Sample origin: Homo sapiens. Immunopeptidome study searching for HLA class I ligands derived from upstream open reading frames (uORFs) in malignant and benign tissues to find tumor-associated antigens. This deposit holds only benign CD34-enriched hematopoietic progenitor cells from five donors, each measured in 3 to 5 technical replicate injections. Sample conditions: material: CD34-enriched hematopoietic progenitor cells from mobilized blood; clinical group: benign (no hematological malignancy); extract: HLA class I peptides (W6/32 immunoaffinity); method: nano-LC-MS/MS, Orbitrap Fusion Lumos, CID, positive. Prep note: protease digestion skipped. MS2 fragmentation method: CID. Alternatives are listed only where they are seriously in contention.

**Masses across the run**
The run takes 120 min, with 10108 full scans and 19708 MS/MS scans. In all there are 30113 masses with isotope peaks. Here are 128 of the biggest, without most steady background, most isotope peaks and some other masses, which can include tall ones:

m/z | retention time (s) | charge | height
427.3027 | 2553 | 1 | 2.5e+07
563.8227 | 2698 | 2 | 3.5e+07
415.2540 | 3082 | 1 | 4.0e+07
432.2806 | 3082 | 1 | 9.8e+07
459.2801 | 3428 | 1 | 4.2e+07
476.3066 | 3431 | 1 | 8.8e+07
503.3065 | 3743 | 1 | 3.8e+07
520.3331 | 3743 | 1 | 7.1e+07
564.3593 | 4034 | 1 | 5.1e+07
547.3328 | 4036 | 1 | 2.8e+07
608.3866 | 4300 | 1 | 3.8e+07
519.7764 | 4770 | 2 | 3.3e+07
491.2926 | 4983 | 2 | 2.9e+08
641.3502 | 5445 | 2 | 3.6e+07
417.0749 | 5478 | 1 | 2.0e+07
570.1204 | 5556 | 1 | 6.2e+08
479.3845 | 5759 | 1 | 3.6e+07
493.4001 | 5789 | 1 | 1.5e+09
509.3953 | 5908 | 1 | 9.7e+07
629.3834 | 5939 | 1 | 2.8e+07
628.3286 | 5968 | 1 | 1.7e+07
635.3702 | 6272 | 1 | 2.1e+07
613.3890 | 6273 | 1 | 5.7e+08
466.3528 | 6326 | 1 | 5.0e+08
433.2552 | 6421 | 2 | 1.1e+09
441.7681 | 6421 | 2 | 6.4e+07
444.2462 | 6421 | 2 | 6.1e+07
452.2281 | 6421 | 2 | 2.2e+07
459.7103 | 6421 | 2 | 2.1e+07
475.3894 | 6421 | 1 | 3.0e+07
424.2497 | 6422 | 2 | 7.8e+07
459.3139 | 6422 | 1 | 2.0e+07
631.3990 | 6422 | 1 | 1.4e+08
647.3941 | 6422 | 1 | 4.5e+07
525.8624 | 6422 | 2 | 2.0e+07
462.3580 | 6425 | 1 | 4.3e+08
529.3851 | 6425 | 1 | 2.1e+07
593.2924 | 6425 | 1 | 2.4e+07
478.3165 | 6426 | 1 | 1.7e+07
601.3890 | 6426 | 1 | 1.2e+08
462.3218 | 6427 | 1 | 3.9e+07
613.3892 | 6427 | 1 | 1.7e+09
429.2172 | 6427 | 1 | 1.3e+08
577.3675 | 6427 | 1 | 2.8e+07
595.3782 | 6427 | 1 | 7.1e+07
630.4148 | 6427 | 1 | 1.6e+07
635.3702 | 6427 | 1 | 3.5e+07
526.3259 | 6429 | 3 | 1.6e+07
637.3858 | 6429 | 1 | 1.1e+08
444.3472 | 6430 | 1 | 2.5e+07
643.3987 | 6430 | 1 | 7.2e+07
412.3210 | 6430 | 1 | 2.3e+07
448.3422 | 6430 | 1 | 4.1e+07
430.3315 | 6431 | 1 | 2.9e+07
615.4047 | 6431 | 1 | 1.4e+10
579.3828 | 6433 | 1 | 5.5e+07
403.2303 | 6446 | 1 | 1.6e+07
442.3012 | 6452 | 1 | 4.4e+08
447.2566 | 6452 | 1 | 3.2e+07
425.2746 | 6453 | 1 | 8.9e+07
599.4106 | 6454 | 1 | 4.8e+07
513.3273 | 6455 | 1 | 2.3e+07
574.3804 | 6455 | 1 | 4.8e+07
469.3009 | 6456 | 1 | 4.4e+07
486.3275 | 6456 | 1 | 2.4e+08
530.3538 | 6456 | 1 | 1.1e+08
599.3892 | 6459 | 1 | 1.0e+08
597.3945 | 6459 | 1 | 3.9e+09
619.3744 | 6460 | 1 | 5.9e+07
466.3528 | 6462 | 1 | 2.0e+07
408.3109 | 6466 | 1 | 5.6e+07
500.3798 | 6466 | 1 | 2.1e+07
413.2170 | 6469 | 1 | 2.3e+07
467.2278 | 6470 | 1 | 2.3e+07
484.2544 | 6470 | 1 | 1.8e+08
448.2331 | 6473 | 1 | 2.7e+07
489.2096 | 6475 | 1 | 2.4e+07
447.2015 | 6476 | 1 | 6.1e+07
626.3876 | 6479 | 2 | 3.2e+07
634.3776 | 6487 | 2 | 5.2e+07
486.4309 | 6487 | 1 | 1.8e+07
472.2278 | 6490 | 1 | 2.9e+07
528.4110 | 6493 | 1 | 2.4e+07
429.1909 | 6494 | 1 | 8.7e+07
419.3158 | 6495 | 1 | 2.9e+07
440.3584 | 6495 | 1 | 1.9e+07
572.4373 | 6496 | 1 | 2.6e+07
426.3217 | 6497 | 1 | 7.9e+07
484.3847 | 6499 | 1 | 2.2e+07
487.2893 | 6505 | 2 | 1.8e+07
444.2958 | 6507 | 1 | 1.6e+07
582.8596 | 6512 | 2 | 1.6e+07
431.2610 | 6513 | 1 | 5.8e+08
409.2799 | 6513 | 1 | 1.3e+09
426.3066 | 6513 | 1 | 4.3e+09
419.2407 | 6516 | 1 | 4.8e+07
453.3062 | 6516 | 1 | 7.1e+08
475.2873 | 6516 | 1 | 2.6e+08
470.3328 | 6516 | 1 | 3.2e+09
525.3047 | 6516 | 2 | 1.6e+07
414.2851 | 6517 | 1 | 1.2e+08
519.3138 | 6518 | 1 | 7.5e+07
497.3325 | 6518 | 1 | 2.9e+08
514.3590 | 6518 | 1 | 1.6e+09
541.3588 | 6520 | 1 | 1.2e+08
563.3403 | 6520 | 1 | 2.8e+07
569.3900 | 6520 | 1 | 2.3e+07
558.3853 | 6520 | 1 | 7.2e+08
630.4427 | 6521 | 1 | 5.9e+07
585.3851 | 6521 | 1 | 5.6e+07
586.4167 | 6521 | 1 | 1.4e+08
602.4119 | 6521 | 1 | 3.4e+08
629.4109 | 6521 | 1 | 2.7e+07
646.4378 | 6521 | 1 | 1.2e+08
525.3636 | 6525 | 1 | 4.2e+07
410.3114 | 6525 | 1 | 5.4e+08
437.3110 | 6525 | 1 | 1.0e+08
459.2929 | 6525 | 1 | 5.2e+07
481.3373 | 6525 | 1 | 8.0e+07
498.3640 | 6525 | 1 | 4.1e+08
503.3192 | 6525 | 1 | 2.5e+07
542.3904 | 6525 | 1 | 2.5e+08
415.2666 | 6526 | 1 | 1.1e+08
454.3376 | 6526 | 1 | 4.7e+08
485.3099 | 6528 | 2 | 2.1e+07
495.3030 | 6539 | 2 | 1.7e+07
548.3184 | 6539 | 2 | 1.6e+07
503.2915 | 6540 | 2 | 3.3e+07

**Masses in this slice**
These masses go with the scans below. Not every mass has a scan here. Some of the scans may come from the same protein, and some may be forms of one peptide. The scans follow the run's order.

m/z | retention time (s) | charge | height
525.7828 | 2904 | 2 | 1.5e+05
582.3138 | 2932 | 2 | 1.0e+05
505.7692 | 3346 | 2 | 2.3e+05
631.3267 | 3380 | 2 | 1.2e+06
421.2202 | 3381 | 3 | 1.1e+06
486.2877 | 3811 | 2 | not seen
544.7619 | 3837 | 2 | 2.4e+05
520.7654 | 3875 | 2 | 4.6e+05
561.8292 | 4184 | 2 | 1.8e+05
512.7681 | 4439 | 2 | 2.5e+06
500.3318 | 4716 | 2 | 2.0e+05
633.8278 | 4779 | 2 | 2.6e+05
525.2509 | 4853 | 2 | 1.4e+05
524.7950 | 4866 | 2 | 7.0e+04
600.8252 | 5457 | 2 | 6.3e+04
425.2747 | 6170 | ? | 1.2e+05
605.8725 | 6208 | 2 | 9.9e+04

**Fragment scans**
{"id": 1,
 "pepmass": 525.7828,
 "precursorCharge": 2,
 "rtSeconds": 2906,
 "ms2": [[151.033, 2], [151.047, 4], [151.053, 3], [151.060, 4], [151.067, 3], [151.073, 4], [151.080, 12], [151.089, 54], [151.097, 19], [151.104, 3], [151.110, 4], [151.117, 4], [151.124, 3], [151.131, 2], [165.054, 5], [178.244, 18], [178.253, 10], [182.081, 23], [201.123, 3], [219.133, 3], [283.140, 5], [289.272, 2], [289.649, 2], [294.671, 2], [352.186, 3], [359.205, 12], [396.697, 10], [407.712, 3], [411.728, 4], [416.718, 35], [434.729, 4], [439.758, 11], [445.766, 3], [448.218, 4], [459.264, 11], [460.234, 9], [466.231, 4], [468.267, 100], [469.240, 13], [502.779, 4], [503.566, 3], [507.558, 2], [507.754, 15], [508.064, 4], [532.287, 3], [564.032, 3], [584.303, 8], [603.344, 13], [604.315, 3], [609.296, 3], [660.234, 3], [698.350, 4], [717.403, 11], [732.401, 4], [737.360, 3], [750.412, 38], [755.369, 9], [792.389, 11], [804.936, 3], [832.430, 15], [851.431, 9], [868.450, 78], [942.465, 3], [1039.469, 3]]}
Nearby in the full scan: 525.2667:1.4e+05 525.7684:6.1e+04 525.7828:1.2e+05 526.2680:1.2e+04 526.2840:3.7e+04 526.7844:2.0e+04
Matched peaks: y2+ +SI = 219.133; y5+ +RLD = 603.344; y6+ +F = 750.412; y7++ +K = 439.758; y8++ +G = 468.267; b4+ = 448.218; b5+ +R = 604.315; b6+ +L = 717.403; b6++ = 359.205; b7+ +D = 832.430; b7++ = 416.718; b8++ +S = 460.234; y2-H2O+ = 201.123; y6-H2O+ = 732.401; y8-H2O++ = 459.264; b3-H2O+ = 283.140; b7-H2O++ = 407.712; internal FRLD = 532.287
Proposed peptide: DGKFRLDSI, very high, 99%
Another precursor seems to contribute: VIDQQNGLY (2+, m/z 525.27): y1+ = 182.081; y3+ = 352.186; y4+ = 466.231; b5+ = 584.303; b7+ = 755.369; b8+ = 868.450

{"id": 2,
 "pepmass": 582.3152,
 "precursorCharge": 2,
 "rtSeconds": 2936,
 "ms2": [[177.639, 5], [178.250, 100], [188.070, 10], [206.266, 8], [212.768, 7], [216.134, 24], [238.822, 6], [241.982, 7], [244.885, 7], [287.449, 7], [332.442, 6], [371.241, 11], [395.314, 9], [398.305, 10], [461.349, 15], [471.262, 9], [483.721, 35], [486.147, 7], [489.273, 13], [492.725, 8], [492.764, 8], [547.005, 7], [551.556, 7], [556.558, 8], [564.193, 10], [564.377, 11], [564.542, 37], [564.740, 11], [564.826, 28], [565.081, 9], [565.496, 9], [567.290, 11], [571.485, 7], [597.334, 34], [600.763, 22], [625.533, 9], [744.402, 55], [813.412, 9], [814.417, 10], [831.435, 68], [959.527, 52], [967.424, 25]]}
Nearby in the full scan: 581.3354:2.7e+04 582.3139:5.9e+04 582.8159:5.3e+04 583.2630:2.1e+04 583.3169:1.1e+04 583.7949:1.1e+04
Matched peaks: y4+ = 567.290; b3+ +RIT = 371.241; b5+ +PE = 597.334; b6+ +F = 744.402; b7+ +S = 831.435; b8+ +K = 959.527; b8-H2O++ = 471.262
Proposed peptide: RITPEFSKW, very high, 99%

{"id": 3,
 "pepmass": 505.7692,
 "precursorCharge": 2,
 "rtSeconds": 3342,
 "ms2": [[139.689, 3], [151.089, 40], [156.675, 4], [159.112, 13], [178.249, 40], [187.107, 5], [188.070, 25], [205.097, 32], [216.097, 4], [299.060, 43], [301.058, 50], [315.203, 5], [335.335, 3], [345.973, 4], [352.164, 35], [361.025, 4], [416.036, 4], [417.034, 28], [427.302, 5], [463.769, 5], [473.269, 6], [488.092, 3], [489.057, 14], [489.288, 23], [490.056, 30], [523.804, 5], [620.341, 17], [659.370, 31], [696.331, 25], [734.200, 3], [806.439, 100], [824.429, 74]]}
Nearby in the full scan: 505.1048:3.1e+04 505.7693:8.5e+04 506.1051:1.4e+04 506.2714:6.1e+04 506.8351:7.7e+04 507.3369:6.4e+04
Matched peaks: y1+ +W = 205.097; y2+ +F = 352.164; y6+ = 696.331; y7+ +K = 824.429; b2+ +SV = 187.107; b3+ +K = 315.203; b5+ +TG = 473.269; b7+ +SV = 659.370; b8+ +F = 806.439; a2+ = 159.112
Proposed peptide: SVKTGSVFW, very high, 99%

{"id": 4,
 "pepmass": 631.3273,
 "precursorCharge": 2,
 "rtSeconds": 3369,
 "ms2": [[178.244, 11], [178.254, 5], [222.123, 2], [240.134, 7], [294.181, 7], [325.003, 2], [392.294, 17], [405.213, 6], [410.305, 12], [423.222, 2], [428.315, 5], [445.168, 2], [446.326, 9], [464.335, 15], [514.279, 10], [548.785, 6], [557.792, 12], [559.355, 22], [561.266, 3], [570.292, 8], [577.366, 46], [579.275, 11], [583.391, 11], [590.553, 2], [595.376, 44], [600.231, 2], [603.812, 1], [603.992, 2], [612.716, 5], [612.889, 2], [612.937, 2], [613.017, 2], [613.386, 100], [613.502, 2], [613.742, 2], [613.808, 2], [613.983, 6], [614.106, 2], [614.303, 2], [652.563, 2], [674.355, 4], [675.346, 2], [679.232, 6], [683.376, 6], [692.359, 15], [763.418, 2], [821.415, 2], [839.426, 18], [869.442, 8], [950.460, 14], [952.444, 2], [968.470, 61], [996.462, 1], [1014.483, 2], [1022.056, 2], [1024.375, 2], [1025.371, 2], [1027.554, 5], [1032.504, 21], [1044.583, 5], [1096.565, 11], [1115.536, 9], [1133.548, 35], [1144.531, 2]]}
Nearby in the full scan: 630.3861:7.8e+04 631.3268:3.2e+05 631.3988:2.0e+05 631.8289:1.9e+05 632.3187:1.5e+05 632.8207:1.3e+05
Matched peaks: y2+ +KF = 294.181; y3+ +E = 423.222; y4+ +F = 570.292; y5+ +I = 683.376; y7+ +GE = 869.442; y8+ +Y = 1032.504; y9+ +T = 1133.548; b5+ = 579.275; b6+ +I = 692.359; b7+ +F = 839.426; b8+ +E = 968.470; b9+ +K = 1096.565; b9++ = 548.785; y3-H2O+ = 405.213; y8-H2O+ = 1014.483; y9-H2O+ = 1115.536; b5-H2O+ = 561.266; b6-H2O+ = 674.355; b7-H2O+ = 821.415; b8-H2O+ = 950.460
Proposed peptide: KTYGEIFEKF, very high, 99%

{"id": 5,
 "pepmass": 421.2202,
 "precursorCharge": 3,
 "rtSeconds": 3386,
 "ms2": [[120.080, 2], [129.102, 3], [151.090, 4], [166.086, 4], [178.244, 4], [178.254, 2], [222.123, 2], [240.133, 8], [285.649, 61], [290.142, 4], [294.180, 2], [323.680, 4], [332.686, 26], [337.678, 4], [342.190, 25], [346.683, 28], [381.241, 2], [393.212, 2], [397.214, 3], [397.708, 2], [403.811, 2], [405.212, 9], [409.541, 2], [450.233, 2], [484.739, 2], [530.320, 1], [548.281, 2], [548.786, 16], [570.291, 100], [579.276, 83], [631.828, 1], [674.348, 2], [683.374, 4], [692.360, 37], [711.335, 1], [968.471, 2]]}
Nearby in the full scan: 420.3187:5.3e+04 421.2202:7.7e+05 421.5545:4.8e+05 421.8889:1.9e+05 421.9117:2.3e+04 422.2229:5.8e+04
Same neutral mass as scan 4, in a different charge state and at about the same time. The peaks in common include that scan's b5+, b6+, b8+, b9++, y2+, y4+ and y5+.
Matched peaks: y1+ +F = 166.086; y2+ +K = 294.180; y4+ +FE = 570.291; y4++ = 285.649; y5+ +I = 683.374; y5++ = 342.190; b3+ +KTY = 393.212; b4+ +G = 450.233; b5+ +E = 579.276; b5++ = 290.142; b6+ +I = 692.360; b6++ = 346.683; b8+ +FE = 968.471; b8++ = 484.739; b9++ +K = 548.786; y3-H2O+ = 405.212; y6-H2O++ = 397.708; b6-H2O+ = 674.348; b6-H2O++ = 337.678; F immonium = 120.080
Proposed peptide: KTYGEIFEKF, very high, 99%

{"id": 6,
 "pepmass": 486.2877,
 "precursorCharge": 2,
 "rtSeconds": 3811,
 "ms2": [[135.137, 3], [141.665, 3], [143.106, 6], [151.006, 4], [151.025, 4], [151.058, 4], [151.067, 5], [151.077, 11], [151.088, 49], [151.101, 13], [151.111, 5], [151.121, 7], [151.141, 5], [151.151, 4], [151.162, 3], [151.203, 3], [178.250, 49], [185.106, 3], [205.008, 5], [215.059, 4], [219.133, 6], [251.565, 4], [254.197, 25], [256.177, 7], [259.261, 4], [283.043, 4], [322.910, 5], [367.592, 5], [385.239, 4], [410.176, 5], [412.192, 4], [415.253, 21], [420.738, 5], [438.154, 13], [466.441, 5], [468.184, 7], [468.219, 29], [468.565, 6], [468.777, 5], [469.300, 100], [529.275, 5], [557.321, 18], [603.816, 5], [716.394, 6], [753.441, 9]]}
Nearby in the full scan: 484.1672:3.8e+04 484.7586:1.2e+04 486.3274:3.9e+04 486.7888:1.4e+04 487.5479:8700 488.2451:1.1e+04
Matched peaks: y2+ +SL = 219.133; y4+ +PV = 415.253; y7+ +PGF = 716.394; b2+ +VR = 256.177; b5+ +PGF = 557.321; b7+ +PV = 753.441; b8++ +S = 420.738
Proposed peptide: VRPGFPVSL, high, 90%

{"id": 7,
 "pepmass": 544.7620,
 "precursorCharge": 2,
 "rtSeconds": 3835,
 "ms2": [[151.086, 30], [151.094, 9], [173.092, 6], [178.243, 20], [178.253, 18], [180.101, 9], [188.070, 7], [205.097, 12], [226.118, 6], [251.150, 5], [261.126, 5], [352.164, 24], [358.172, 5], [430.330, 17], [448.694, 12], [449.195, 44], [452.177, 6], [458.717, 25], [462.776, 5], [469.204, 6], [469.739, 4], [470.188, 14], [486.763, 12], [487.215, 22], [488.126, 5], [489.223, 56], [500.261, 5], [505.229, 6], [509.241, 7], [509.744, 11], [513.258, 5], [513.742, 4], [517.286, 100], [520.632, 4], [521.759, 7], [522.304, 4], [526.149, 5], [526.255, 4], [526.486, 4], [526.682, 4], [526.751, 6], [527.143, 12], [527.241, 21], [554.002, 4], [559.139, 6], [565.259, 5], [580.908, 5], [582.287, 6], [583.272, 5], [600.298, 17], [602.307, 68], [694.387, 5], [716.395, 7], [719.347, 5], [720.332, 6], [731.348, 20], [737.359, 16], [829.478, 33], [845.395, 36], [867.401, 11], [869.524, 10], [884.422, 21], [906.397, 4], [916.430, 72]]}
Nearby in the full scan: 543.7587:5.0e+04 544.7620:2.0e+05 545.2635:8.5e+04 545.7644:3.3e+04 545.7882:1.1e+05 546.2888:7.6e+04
Matched peaks: y1+ +W = 205.097; y2+ +F = 352.164; y3+ +H = 489.223; y4+ +I = 602.307; y5+ +E = 731.348; y6+ +N = 845.395; y7+ +A = 916.430; y7++ = 458.717; y8++ +T = 509.241; b2+ +AT = 173.092; b4+ +AN = 358.172; b5+ +E = 487.215; b6+ +I = 600.298; b7+ +H = 737.359; b8+ +F = 884.422; b3-H2O+ = 226.118; b5-H2O+ = 469.204; b5-NH3+ = 470.188; b6-H2O+ = 582.287; b6-NH3+ = 583.272; b7-H2O+ = 719.347; b7-NH3+ = 720.332; b8-NH3+ = 867.401; internal IH = 251.150
Proposed peptide: ATANEIHFW, very high, 99%

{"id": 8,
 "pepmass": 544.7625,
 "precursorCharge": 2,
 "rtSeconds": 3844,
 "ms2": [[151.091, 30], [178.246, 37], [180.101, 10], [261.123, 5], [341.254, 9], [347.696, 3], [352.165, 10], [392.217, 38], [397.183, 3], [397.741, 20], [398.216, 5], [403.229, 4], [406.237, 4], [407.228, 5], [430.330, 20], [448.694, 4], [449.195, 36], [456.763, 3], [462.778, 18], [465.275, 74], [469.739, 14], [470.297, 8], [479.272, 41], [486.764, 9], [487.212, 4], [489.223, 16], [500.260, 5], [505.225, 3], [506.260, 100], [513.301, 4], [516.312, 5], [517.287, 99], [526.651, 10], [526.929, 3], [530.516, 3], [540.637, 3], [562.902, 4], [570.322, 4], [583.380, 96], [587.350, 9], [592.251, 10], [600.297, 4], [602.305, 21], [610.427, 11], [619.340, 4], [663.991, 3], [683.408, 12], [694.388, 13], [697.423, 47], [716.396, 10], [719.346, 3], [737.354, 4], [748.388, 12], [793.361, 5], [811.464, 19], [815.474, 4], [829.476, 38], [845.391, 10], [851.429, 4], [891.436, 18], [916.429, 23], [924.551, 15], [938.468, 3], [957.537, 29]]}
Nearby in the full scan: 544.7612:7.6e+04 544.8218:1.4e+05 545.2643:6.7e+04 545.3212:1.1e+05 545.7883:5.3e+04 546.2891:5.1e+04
The same precursor as scan 7 and at about the same time. Shared peaks include that scan's b5+, b6+, b7+, y2+, y3+, y4+, y6+ and y7+.
Matched peaks: y2+ +FW = 352.165; y3+ +H = 489.223; y4+ +I = 602.305; y6+ +NE = 845.391; y7+ +A = 916.429; b5+ = 487.212; b6+ +I = 600.297; b7+ +H = 737.354; b7-H2O+ = 719.346
Proposed peptide: ATANEIHFW, high, 90%
Another precursor seems to contribute: KVIEINPYL (2+, m/z 544.82): b3+ = 341.254; y3+ = 392.217; b4+ = 470.297; y4+ = 506.260; b5+ = 583.380; y5+ = 619.340; b6+ = 697.423; y6+ = 748.388; b8+ = 957.537

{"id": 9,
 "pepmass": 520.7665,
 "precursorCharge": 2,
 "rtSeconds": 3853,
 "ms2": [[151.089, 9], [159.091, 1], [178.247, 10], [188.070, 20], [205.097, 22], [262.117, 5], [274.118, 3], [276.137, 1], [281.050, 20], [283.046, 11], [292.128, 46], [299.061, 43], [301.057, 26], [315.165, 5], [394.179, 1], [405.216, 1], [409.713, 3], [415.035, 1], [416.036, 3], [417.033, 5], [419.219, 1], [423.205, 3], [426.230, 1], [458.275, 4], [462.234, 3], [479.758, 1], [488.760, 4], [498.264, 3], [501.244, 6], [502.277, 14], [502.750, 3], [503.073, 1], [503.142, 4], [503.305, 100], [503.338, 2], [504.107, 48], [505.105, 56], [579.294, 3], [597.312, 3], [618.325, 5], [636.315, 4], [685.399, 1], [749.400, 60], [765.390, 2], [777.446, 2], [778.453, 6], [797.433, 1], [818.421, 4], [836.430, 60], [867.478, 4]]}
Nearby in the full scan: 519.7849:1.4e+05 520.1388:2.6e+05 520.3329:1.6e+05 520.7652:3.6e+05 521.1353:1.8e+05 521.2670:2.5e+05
Matched peaks: y1+ +W = 205.097; y2+ +S = 292.128; y3+ +L = 405.216; y4+ +G = 462.234; y6+ +VG = 618.325; y7+ +F = 765.390; b2+ +KM(+15.99) = 276.137; b3+ +F = 423.205; b5+ +VG = 579.294; b6+ +G = 636.315; b7+ +L = 749.400; b8+ +S = 836.430; y2-H2O+ = 274.118; y5-H2O+ = 501.244; b4-CH4SO+ = 458.275; b7-CH4SO+ = 685.399; b8-H2O+ = 818.421; b8-H2O++ = 409.713; internal GGLS = 315.165; internal M(+15.99)FV = 394.179; W immonium = 159.091
Proposed peptide: KM(+15.99)FVGGLSW, very high, 99%

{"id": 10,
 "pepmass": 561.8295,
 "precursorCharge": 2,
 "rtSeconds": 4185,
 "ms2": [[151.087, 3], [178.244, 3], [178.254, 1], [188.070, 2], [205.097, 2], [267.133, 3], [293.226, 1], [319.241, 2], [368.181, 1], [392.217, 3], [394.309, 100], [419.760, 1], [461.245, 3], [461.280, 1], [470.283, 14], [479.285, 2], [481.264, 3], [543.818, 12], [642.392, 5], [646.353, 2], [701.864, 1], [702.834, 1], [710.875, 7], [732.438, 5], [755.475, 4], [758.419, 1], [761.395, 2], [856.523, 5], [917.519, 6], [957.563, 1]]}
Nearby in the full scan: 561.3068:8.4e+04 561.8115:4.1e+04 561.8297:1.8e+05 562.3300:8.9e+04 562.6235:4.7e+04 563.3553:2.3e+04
Matched peaks: y2+ +TF = 267.133; y3+ +T = 368.181; y4+ +L = 481.264; b6+ = 642.392; b7+ +L = 755.475; b8+ +T = 856.523; b9+ +T = 957.563; b9++ = 479.285; b8-H2O++ = 419.760; b9-H2O++ = 470.283
Proposed peptide: RTITAVLTTF, high, 90%

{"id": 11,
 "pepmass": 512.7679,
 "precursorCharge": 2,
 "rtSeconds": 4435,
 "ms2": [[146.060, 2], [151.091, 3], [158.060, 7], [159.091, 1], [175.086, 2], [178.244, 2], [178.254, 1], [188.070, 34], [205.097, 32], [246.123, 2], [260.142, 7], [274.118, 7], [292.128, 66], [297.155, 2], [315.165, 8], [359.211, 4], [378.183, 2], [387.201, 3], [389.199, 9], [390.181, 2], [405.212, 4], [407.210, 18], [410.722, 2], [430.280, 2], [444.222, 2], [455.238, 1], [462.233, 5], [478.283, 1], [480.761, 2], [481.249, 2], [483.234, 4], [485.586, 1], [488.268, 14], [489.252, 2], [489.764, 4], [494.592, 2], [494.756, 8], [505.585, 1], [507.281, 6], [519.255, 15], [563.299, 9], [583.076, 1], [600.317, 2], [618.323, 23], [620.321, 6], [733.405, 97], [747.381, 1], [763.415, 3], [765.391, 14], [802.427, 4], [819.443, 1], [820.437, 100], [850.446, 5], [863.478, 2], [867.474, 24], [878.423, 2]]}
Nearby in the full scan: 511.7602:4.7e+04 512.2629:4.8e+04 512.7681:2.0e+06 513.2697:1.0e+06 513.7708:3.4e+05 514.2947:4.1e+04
Compared with scan 9, the neutral mass is about 16.00 Da lighter. Recurring here: that scan's y1+, y2+, y3+, y4+, y6+ and y7+. Moved by the same mass: scan 9's b2+ to 260.142, b3+ to 407.210, b5+ to 563.299, b6+ to 620.321, b7+ to 733.405.
Matched peaks: y1+ +W = 205.097; y2+ +S = 292.128; y3+ +L = 405.212; y4+ +G = 462.233; y5+ +G = 519.255; y6+ +V = 618.323; y7+ +F = 765.391; b2+ +KM = 260.142; b3+ +F = 407.210; b5+ +VG = 563.299; b6+ +G = 620.321; b7+ +L = 733.405; b8+ +S = 820.437; b8++ = 410.722; y2-H2O+ = 274.118; y3-H2O+ = 387.201; y4-H2O+ = 444.222; y6-H2O+ = 600.317; y7-H2O+ = 747.381; y8-H2O+ = 878.423; b3-H2O+ = 389.199; b3-NH3+ = 390.181; b4-H2O+ = 488.268; b4-NH3+ = 489.252; b8-H2O+ = 802.427; internal GGLS = 315.165; internal MFV = 378.183; W immonium = 159.091
Proposed peptide: KMFVGGLSW, very high, 99%

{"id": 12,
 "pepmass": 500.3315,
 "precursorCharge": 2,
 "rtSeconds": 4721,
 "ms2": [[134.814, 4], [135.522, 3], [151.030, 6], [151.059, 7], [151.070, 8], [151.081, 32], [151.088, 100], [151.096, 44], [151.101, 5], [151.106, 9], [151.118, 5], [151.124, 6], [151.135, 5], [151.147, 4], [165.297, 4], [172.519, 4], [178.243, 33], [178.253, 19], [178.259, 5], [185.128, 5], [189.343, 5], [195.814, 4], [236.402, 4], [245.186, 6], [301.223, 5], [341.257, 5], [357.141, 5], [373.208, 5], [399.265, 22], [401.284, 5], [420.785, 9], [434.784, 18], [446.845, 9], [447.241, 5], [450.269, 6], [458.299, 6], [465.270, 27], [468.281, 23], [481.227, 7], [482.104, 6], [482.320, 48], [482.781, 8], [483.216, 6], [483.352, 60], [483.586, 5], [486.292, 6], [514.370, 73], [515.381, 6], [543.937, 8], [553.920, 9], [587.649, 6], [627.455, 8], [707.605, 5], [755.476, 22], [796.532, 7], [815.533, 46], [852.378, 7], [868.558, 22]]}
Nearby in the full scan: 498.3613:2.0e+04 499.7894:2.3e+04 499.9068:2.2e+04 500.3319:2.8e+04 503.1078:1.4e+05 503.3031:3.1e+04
Matched peaks: y2+ +LI = 245.186; y3+ +R = 401.284; y4+ +L = 514.370; y5+ +I = 627.455; y7+ +ST = 815.533; b2+ +IA = 185.128; b4+ +ST = 373.208; b5+ +I = 486.292; b7+ +LR = 755.476; b8+ +L = 868.558; b8++ = 434.784; y7-H2O++ = 399.265; b5-H2O+ = 468.281; a5+ = 458.299
Proposed peptide: IASTILRLI, very high, 99%

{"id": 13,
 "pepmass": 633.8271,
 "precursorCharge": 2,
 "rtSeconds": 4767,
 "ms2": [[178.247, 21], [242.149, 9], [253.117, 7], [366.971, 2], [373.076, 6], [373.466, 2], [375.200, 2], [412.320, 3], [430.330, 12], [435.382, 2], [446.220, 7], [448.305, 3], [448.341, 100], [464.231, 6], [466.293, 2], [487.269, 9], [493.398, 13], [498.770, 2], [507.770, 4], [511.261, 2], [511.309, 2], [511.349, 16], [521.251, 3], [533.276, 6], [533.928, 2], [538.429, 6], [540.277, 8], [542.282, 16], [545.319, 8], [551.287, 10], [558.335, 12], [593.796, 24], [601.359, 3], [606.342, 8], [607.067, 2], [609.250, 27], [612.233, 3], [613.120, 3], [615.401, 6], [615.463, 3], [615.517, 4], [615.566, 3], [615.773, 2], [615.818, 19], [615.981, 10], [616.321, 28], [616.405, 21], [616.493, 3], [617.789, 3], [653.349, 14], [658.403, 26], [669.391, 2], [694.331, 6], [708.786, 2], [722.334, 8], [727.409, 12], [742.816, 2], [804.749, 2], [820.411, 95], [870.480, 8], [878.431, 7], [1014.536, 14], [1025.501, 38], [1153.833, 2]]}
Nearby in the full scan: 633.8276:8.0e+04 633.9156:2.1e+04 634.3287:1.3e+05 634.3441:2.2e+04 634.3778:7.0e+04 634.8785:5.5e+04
Matched peaks: y2+ +SF = 253.117; y6+ = 609.250; y7+ +L = 722.334; y8+ +R = 878.431; y9+ +F = 1025.501; b2+ +IQ = 242.149; b4+ +FR = 545.319; b5+ +L = 658.403; b7+ +PD = 870.480; b9+ +GS = 1014.536; b9++ = 507.770; b10++ +S = 551.287; b9-H2O++ = 498.770; b10-H2O++ = 542.282
Proposed peptide: IQFRLPDGSSF, very high, 99%

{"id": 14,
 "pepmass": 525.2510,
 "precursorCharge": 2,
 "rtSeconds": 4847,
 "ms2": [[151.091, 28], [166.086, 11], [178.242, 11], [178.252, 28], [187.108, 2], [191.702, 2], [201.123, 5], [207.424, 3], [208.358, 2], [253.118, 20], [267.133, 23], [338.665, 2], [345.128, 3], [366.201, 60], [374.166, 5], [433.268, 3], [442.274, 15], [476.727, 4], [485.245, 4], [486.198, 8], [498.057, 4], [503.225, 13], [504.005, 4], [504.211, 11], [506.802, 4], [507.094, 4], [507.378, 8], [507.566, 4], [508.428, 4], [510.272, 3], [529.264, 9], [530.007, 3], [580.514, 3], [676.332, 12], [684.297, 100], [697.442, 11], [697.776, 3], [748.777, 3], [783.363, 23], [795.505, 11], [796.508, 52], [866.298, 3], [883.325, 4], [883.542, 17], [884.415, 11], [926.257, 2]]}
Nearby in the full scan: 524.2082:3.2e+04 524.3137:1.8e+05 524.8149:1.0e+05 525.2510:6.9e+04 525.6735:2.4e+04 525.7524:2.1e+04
Matched peaks: y1+ +F = 166.086; y2+ +T = 267.133; y3+ +V = 366.201; y4+ +Y = 529.264; y5+ +F = 676.332; b4+ = 374.166; b6+ +FY = 684.297; b7+ +V = 783.363; b8+ +T = 884.415; b5-H2O+ = 503.225; b5-NH3+ = 504.211; internal VT = 201.123
Proposed peptide: SSAQFYVTF, very high, 99%

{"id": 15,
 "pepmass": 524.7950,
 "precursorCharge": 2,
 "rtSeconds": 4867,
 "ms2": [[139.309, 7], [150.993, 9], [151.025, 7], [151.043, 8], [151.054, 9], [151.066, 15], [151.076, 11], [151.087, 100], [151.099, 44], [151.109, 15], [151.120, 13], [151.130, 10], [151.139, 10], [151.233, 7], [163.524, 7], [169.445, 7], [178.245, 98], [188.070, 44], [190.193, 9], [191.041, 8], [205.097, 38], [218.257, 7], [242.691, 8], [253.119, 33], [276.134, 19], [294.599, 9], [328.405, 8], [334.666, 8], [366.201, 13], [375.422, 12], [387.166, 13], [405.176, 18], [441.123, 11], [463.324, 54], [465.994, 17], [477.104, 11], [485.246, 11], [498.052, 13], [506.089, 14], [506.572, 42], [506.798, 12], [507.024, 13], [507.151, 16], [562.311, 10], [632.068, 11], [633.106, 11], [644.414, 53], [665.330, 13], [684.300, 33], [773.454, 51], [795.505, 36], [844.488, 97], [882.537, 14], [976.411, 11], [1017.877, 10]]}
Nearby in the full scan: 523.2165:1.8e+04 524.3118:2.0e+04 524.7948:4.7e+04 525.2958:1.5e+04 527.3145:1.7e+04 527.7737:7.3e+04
Matched peaks: y1+ +W = 205.097; y2+ +A = 276.134; y3+ +E = 405.176; y5+ +FL = 665.330; b6+ = 644.414; b7+ +E = 773.454; b8+ +A = 844.488; y3-H2O+ = 387.166
Proposed peptide: AALKFLEAW, very high, 99%

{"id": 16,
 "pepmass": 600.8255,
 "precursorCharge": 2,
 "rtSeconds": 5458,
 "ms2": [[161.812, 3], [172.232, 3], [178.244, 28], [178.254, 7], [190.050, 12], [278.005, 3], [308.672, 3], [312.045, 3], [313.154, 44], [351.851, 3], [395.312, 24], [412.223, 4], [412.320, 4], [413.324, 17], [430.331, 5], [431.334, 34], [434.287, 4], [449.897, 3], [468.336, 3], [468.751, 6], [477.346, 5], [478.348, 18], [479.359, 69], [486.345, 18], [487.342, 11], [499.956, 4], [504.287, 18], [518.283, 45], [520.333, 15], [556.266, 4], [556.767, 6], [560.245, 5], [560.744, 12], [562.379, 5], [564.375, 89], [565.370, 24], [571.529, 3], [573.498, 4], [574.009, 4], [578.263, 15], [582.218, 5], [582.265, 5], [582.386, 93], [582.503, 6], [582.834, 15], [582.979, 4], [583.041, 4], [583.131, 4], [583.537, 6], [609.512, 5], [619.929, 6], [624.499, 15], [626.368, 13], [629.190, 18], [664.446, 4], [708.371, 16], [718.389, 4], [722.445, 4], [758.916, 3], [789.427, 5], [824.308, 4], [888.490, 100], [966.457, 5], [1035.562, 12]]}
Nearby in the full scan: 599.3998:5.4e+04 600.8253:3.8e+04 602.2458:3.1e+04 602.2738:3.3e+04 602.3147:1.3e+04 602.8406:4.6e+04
Matched peaks: y2+ +FF = 313.154; y3+ +V = 412.223; b4+ = 504.287; b6+ +DV = 718.389; b7+ +A = 789.427; b8+ +V = 888.490; b9+ +F = 1035.562; b9++ = 518.283
Proposed peptide: VTFRDVAVFF, very high, 98%

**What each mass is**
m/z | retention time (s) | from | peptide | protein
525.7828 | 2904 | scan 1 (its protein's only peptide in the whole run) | DGKFRLDSI | SOCS2 (rests on one peptide)
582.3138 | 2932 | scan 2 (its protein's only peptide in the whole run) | RITPEFSKW | RNF220 (rests on one peptide)
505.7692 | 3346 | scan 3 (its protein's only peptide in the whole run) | SVKTGSVFW | STT3B (rests on one peptide)
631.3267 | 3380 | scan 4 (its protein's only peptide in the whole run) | KTYGEIFEKF | NDUFC2 (rests on one peptide)
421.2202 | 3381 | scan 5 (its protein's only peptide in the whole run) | KTYGEIFEKF | NDUFC2 (rests on one peptide)
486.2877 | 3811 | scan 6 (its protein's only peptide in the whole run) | VRPGFPVSL | ANKRD17 (rests on one peptide)
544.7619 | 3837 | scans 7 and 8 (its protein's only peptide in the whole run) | ATANEIHFW | AMBRA1 (rests on one peptide)
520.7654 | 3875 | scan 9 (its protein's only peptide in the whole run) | KM(+15.99)FVGGLSW | HNRNPAB (rests on one peptide)
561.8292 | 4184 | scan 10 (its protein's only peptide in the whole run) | RTITAVLTTF | LPCAT3 (rests on one peptide)
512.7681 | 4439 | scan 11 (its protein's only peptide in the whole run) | KMFVGGLSW | HNRNPAB (rests on one peptide)
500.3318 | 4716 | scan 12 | IASTILRLI | ITPR1
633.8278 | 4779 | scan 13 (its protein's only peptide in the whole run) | IQFRLPDGSSF | UBXN4 (rests on one peptide)
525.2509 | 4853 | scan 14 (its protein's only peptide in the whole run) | SSAQFYVTF | SYPL1 (rests on one peptide)
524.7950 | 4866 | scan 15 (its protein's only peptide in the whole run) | AALKFLEAW | PEAK3 (rests on one peptide)
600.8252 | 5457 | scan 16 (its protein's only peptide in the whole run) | VTFRDVAVFF | ZNF354C (or a close relative) (rests on one peptide)
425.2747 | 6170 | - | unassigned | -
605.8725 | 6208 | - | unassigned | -